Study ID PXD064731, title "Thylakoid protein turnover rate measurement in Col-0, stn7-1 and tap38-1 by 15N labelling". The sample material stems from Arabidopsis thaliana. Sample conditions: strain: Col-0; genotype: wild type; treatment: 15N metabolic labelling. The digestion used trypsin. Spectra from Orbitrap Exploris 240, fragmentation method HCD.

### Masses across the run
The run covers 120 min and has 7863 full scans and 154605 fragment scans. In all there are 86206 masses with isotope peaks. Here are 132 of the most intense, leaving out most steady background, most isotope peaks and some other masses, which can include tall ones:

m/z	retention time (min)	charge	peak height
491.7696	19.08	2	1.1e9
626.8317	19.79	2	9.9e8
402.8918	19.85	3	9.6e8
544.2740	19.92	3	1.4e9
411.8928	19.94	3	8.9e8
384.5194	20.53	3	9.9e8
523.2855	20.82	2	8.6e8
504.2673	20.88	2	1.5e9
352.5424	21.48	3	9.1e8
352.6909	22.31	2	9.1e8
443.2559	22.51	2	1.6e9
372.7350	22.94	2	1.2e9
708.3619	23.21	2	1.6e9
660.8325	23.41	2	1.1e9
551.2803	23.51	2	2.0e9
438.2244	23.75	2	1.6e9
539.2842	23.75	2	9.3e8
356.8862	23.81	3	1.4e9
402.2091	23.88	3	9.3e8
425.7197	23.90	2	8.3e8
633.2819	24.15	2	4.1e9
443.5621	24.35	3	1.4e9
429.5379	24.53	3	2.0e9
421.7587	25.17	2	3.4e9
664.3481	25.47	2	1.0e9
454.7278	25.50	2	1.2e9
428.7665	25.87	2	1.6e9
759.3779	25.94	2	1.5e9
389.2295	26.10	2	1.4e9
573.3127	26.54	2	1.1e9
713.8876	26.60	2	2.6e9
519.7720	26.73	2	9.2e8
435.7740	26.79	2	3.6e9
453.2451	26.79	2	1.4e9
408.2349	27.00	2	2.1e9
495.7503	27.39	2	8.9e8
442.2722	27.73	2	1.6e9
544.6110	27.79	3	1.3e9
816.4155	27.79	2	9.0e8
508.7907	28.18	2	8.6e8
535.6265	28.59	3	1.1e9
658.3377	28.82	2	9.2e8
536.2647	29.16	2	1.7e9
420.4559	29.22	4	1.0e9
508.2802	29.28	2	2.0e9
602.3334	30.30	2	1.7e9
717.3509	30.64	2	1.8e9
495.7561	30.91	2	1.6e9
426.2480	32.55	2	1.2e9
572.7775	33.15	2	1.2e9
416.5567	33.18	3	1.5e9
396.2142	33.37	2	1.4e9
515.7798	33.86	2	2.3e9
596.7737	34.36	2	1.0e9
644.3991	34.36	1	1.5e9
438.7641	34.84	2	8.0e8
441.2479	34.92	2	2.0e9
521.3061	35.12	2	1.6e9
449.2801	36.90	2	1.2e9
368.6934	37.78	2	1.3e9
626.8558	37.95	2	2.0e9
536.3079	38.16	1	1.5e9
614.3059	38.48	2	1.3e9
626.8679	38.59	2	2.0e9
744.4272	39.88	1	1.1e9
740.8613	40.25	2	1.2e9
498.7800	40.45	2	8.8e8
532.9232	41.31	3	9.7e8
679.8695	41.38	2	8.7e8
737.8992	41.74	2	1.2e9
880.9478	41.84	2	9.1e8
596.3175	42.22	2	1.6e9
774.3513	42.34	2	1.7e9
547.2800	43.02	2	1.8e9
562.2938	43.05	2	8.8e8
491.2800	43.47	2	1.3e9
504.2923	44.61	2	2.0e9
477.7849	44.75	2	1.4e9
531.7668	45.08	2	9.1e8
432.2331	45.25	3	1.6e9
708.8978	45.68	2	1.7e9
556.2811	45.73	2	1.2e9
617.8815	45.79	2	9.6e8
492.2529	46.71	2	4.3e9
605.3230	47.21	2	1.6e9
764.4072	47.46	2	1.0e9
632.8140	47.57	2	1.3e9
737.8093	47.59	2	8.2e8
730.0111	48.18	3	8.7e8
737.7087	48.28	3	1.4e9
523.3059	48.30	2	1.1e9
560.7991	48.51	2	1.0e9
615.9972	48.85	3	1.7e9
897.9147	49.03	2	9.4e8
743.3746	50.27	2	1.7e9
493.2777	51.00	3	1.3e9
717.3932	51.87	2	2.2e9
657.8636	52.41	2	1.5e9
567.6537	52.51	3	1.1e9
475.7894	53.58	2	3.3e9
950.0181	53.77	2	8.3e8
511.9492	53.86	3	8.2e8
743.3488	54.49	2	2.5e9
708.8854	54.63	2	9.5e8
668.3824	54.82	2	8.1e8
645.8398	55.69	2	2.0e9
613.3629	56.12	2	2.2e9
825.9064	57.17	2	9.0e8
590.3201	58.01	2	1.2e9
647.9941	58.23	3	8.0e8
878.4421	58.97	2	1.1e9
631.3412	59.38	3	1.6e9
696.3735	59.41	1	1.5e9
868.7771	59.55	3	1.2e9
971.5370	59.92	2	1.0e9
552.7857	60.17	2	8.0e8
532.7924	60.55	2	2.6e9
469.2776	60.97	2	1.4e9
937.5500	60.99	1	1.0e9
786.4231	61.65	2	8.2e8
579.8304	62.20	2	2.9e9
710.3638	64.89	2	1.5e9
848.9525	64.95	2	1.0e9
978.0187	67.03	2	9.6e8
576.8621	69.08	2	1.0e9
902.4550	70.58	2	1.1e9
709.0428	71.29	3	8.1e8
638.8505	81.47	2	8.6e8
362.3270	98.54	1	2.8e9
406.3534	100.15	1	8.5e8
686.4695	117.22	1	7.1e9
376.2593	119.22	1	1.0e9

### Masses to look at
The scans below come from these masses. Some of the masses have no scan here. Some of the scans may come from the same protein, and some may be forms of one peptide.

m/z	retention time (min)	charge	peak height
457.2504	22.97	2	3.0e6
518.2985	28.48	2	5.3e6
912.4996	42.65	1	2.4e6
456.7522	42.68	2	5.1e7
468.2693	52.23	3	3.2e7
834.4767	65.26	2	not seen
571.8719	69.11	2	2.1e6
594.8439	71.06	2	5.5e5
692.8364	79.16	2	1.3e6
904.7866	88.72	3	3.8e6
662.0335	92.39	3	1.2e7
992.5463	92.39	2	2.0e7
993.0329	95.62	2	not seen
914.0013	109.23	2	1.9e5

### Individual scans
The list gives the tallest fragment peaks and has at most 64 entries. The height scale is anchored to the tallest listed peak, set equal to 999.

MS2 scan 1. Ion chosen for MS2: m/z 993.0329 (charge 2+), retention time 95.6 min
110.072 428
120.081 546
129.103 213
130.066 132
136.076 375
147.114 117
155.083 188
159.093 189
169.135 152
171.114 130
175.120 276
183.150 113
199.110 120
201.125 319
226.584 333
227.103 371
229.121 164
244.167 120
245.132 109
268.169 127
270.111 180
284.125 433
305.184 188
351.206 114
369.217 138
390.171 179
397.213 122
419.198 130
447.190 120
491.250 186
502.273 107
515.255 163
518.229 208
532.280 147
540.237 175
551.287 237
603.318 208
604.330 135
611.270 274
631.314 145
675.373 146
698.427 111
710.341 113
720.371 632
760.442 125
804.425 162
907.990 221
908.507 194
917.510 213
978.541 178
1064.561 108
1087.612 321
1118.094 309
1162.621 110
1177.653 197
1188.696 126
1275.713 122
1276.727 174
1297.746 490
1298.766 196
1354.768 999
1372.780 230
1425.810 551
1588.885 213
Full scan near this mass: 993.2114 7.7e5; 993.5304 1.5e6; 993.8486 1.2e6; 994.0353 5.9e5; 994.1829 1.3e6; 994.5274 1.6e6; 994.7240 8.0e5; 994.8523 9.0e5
Best match: IGPEYAGPLGILQ[+0.9840]ALADGTK - 0.99
Source protein: NAD(P)H-quinone oxidoreductase subunit 1, chloroplastic (ndhA, Q37165)
Interpreted peaks: y1-H2O (129.103); immonium Y (136.076); y1 (147.114); b2 (171.114); b3 (268.169); int. GPE (284.125); y3 (305.184); a4 (369.217); int. PEY (390.171); b4 (397.213); int. GPEY (447.190); y5 (491.250); int. PEYAG (518.229); a6 (603.318); y6 (604.330); b6 (631.314); y7 (675.373); y8 (804.425); y18²⁺ (907.990); y9 (917.510); y11 (1087.612); y13 (1297.746); y14 (1354.768); y15 (1425.810); y16 (1588.885)

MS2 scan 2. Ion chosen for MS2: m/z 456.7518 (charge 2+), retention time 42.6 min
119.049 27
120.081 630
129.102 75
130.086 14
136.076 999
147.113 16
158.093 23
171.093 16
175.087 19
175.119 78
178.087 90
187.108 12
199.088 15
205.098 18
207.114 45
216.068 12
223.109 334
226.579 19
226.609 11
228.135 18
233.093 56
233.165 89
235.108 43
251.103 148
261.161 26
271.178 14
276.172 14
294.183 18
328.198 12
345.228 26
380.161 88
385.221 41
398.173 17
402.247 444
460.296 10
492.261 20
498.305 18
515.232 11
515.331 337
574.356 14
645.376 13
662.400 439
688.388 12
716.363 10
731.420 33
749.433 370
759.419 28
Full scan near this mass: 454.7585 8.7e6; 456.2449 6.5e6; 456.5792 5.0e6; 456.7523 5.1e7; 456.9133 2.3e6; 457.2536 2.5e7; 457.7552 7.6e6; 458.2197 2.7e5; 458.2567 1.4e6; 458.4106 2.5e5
Best match: YSFLGGLR - 0.99
Source protein: NAD(P)H-quinone oxidoreductase subunit 1, chloroplastic (ndhA, Q37165)
Interpreted peaks: immonium F (120.081); immonium Y (136.076); y1-NH3 (158.093); y1 (175.119); int. SF-CO (207.114); a2 (223.109); int. LGG (228.135); b2-H2O (233.093); int. FL-CO (233.165); int. SF (235.108); b2 (251.103); int. FL (261.161); y2-NH3 (271.178); y3-NH3 (328.198); y3 (345.228); b3-H2O (380.161); y4-NH3 (385.221); b3 (398.173); y4 (402.247); y5-NH3 (498.305); y5 (515.331); y6-NH3 (645.376); y6 (662.400); y7-H2O (731.420); y7 (749.433)

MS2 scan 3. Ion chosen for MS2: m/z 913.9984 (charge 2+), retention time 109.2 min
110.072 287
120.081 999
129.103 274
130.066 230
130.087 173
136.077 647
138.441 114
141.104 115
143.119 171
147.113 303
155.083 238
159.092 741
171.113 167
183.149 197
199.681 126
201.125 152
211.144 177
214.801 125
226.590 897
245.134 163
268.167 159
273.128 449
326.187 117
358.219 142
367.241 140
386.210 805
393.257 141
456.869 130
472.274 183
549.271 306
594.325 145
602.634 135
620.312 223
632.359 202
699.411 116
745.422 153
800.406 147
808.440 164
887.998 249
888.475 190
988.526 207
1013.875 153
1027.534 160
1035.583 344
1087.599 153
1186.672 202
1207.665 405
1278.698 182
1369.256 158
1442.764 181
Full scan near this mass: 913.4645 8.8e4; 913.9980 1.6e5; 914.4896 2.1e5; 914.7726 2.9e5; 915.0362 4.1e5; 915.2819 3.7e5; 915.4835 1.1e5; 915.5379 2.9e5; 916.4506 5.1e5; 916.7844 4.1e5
Best match: [+27.9949]-MIIYATAVQTINSFVK - 0.85
Source protein: NAD(P)H-quinone oxidoreductase subunit 1, chloroplastic (ndhA, Q37165)
Interpreted peaks: immonium F (120.081); y1-H2O (129.103); y1-NH3 (130.087); immonium Y (136.077); int. AV-CO (143.119); y1 (147.113); int. AV (171.113); a2 (245.134); b2 (273.128); a3 (358.219); b3 (386.210); y3 (393.257); b4 (549.271); y5 (594.325); b5 (620.312); y9 (1035.583); y11 (1207.665); y12 (1278.698)

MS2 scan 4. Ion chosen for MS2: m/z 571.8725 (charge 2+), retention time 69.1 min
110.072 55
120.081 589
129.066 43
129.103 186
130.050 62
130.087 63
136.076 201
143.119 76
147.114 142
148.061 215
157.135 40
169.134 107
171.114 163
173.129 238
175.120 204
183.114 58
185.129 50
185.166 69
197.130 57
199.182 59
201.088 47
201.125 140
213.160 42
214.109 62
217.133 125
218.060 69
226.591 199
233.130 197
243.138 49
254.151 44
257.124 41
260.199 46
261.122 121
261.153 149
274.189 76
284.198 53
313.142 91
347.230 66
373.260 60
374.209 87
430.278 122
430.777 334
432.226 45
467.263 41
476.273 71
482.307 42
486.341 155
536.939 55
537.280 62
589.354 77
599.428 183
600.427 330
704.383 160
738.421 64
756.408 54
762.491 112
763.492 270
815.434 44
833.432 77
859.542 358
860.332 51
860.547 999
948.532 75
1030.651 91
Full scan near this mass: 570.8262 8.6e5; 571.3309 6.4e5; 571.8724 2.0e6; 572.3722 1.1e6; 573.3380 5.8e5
Best match: LGLPYLLVVR - 0.99
Source protein: Sodium-dependent phosphate transport protein 1, chloroplastic (ANTR1, O82390)
Interpreted peaks: immonium Y (136.076); a2 (143.119); b2 (171.114); y1 (175.120); y2 (274.189); b3 (284.198); y3 (373.260); int. LPY (374.209); y7²⁺ (430.278); y4 (486.341); y5 (599.428); y6 (762.491); y7 (859.542)

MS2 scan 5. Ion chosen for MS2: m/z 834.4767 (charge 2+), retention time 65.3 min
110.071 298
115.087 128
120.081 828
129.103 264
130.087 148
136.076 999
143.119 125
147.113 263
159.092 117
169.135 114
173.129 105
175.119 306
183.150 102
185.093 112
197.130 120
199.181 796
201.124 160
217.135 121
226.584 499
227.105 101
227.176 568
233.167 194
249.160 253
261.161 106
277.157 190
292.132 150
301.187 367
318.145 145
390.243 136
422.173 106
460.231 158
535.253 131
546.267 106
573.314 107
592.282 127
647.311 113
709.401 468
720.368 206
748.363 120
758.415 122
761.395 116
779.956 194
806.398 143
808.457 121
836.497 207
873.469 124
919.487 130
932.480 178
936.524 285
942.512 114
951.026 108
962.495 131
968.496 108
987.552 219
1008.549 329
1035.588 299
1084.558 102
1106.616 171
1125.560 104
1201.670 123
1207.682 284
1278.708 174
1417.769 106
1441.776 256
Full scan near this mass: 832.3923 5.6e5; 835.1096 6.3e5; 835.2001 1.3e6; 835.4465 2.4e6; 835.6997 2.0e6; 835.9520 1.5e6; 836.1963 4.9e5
Relative to scan 3, the neutral mass is about 159.04 Da lighter. Shared peaks include that scan's y1, y9, y11 and y12.
Best match: IIYATAVQTINSFVK - 0.99
Source protein: NAD(P)H-quinone oxidoreductase subunit 1, chloroplastic (ndhA, Q37165)
Interpreted peaks: immonium F (120.081); y1-H2O (129.103); y1-NH3 (130.087); immonium Y (136.076); y1 (147.113); a2 (199.181); b2 (227.176); b3 (390.243); y7 (808.457); y8-NH3 (919.487); y8 (936.524); y9 (1035.588); y10 (1106.616); y11 (1207.682); y12 (1278.708); y13 (1441.776)

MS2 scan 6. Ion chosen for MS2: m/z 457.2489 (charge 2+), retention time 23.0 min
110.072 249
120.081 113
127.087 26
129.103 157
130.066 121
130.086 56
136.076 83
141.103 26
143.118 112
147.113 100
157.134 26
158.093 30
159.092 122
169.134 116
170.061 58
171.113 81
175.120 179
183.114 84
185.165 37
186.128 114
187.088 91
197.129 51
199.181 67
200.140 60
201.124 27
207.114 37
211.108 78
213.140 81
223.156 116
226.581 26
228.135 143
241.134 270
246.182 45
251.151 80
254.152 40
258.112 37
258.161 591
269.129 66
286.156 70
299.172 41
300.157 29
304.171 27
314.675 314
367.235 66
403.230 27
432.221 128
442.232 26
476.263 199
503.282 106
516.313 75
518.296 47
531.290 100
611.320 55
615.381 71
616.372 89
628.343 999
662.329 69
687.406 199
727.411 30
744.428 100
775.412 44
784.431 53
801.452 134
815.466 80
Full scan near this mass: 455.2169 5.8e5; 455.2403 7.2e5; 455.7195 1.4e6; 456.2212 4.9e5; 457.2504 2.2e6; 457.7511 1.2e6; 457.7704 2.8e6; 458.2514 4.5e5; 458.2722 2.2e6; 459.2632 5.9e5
Best match: WVPVQER - 0.99
Source protein: Sodium-dependent phosphate transport protein 1, chloroplastic (ANTR1, O82390)
Interpreted peaks: y1-NH3 (158.093); immonium W (159.092); y1 (175.120); a2 (258.161); b2 (286.156); y5²⁺ (314.675); y3 (432.221); y4 (531.290); y5-NH3 (611.320); y5 (628.343); y6 (727.411)

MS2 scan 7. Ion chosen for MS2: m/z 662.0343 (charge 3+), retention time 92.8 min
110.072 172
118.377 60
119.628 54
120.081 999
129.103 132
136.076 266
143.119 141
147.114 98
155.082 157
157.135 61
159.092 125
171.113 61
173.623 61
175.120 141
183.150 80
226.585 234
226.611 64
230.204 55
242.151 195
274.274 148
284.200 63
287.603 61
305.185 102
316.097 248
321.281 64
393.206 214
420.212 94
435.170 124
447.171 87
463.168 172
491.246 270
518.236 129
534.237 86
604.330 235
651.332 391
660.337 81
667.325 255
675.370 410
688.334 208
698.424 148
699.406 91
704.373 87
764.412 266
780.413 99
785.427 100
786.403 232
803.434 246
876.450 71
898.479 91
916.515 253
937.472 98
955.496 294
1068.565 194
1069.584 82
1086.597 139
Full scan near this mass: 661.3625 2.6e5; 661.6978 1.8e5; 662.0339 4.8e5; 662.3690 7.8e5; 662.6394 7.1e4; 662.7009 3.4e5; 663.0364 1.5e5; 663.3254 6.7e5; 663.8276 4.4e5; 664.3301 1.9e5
Compared with scan 1, this peptide measures about 0.97 Da lighter. The peaks in common include that scan's b2, y1, y3, y5, y6 and y7.
Best match: IGPEYAGPLGILQALADGTK - 0.99
Source protein: NAD(P)H-quinone oxidoreductase subunit 1, chloroplastic (ndhA, Q37165)
Interpreted peaks: y1-H2O (129.103); immonium Y (136.076); a2 (143.119); y1 (147.114); int. GP (155.082); b2 (171.113); int. LQ (242.151); int. LGI (284.200); y3 (305.185); y8-H2O²⁺ (393.206); y4 (420.212); y5 (491.246); y6 (604.330); a7 (660.337); y7 (675.370); b7 (688.334); y8-H2O (785.427); y8-NH3 (786.403); y8 (803.434); b9 (898.479); y9 (916.515); b10-H2O (937.472); b10 (955.496); b11 (1068.565); y11-NH3 (1069.584); y11 (1086.597)

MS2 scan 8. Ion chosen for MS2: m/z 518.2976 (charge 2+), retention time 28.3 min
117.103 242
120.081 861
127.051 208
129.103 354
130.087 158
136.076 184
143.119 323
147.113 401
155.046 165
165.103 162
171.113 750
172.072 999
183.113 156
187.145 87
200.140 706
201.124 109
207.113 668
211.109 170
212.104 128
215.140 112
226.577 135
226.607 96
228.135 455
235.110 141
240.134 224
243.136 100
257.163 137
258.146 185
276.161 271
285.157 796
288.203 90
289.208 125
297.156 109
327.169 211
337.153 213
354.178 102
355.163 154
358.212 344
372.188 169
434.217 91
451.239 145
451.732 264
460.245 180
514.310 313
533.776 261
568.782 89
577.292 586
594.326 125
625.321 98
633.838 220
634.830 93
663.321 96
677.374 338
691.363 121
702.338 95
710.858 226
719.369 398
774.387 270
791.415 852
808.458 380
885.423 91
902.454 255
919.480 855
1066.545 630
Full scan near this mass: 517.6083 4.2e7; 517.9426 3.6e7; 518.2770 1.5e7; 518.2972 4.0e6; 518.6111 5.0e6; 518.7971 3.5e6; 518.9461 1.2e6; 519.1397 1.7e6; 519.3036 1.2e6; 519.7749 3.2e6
Best match: VQTINSFVK - 0.45
Source protein: NAD(P)H-quinone oxidoreductase subunit 1, chloroplastic (ndhA, Q37165), if the peptide is right
Interpreted peaks: immonium F (120.081); y1-H2O (129.103); y1-NH3 (130.087); y1 (147.113); a2 (200.140); b2-NH3 (211.109); b2 (228.135); y8-NH3²⁺ (460.245); y5-NH3 (577.292); y5 (594.326); b6-H2O (625.321); y7-NH3 (791.415); y7 (808.458); y8-NH3 (919.480)

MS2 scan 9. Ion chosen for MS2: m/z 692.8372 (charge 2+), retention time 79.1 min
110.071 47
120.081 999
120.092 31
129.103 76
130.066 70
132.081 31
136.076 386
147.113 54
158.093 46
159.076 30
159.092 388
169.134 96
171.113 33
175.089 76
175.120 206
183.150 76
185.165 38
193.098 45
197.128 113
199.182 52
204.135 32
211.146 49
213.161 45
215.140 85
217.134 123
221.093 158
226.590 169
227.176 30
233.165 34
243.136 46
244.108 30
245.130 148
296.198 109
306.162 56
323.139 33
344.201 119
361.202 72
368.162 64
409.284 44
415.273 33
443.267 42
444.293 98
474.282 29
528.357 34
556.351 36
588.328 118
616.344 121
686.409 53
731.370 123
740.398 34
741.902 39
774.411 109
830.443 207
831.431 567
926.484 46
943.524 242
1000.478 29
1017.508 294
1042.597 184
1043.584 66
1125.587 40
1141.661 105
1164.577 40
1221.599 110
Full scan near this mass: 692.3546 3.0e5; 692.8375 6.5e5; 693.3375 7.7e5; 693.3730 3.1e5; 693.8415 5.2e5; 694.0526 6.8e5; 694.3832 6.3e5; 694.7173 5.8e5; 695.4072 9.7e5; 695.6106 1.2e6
Best match: YGFWGWNLWR - 0.99
Source protein: NAD(P)H-quinone oxidoreductase subunit 1, chloroplastic (ndhA, Q37165)
Interpreted peaks: immonium F (120.081); immonium Y (136.076); y1-NH3 (158.093); immonium W (159.092); y1 (175.120); a2 (193.098); b2 (221.093); int. WG (244.108); y2 (361.202); b3 (368.162); y3 (474.282); y4 (588.328); y5 (774.411); y6 (831.431); y7-NH3 (1000.478); y7 (1017.508); y8 (1164.577); y9 (1221.599)

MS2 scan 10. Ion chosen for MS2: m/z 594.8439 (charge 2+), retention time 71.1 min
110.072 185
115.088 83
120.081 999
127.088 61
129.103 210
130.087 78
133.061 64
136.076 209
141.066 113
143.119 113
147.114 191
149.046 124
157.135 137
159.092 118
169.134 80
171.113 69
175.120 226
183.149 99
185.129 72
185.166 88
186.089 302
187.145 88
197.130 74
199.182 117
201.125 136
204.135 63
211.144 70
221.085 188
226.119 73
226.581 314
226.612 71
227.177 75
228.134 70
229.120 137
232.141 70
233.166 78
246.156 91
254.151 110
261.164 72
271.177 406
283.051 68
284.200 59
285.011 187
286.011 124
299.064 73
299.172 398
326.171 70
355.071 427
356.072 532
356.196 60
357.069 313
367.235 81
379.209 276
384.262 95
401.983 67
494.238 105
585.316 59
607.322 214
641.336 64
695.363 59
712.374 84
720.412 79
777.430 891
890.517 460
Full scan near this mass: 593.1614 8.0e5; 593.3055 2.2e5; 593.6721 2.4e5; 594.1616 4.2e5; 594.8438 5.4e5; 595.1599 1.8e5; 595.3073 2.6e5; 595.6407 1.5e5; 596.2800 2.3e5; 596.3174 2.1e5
Best match: GGAILGILDFGR - 0.99
Source protein: Actin-related protein 9 (ARP9, Q9LSW2)
Interpreted peaks: immonium F (120.081); y1 (175.120); b3 (186.089); y2 (232.141); a4 (271.177); int. ILG (284.200); b4 (299.172); y3 (379.209); y4 (494.238); y5 (607.322); y6 (720.412); y7 (777.430); y8 (890.517)

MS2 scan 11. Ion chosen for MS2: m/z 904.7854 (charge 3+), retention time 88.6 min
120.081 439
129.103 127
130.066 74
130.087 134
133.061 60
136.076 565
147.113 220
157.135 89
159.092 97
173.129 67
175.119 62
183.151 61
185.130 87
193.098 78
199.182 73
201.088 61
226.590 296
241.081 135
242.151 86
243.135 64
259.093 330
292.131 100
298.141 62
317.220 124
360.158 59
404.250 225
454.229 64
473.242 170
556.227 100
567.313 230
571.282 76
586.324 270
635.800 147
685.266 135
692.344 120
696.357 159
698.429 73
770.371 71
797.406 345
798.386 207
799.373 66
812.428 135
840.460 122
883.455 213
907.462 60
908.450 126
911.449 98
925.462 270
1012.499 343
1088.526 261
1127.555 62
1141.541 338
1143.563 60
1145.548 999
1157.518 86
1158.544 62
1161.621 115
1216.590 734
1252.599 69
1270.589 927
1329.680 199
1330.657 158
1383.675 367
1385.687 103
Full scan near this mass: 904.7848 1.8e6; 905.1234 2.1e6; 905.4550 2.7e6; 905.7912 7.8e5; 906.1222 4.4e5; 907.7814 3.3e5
Best match: LPFDLPEAEEELIAGYQTEYSGIK - 0.98
Source protein: NAD(P)H-quinone oxidoreductase subunit 1, chloroplastic (ndhA, Q37165)
Interpreted peaks: immonium F (120.081); y1-H2O (129.103); y1-NH3 (130.087); immonium Y (136.076); y1 (147.113); int. IA-CO (157.135); a2 (183.151); int. IA (185.130); int. EA (201.088); int. EE-H2O (241.081); int. IAG (242.151); int. EL (243.135); int. EE (259.093); int. YQ (292.131); int. PEA (298.141); y3 (317.220); int. PFD (360.158); y4 (404.250); y8-H2O²⁺ (454.229); b4 (473.242); int. PEAEE (556.227); y5 (567.313); b5 (586.324); int. PEAEEE (685.266); y6 (696.357); y7 (797.406); b7 (812.428); b8 (883.455); y8-H2O (907.462); y8-NH3 (908.450); y8 (925.462); b9 (1012.499); y9 (1088.526); y10-H2O (1127.555); b10 (1141.541); y10 (1145.548); y11 (1216.590); b11 (1270.589); y12 (1329.680); b12 (1383.675)

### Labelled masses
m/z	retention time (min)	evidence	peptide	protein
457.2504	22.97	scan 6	WVPVQER	ANTR1
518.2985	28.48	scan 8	VQTINSFVK (only a guess)	ndhA, if the peptide is right
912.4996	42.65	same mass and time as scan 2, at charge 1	YSFLGGLR	ndhA
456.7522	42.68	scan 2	YSFLGGLR	ndhA
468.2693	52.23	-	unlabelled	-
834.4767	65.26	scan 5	IIYATAVQTINSFVK	ndhA
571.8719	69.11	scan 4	LGLPYLLVVR	ANTR1
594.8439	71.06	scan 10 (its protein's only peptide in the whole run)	GGAILGILDFGR	ARP9 (rests on one peptide)
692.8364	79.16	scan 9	YGFWGWNLWR	ndhA
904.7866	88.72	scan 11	LPFDLPEAEEELIAGYQTEYSGIK	ndhA
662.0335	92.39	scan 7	IGPEYAGPLGILQALADGTK	ndhA
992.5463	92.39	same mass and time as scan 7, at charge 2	IGPEYAGPLGILQALADGTK	ndhA
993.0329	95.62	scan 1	IGPEYAGPLGILQ[+0.9840]ALADGTK	ndhA
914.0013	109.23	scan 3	[+27.9949]-MIIYATAVQTINSFVK	ndhA

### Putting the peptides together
- Scans 1, 2, 3, 5, 7, 9 and 11: 6 peptides of NAD(P)H-quinone oxidoreductase subunit 1, chloroplastic (ndhA, Q37165). These scans cover residues 1-16, 62-81, 156-163, 201-210 and 229-252 of its 360 residues. Scan 8 may belong here too.
- Scans 4 and 6: 2 peptides of Sodium-dependent phosphate transport protein 1, chloroplastic (ANTR1, O82390). These scans cover residues 192-201 and 222-228 of its 512 residues.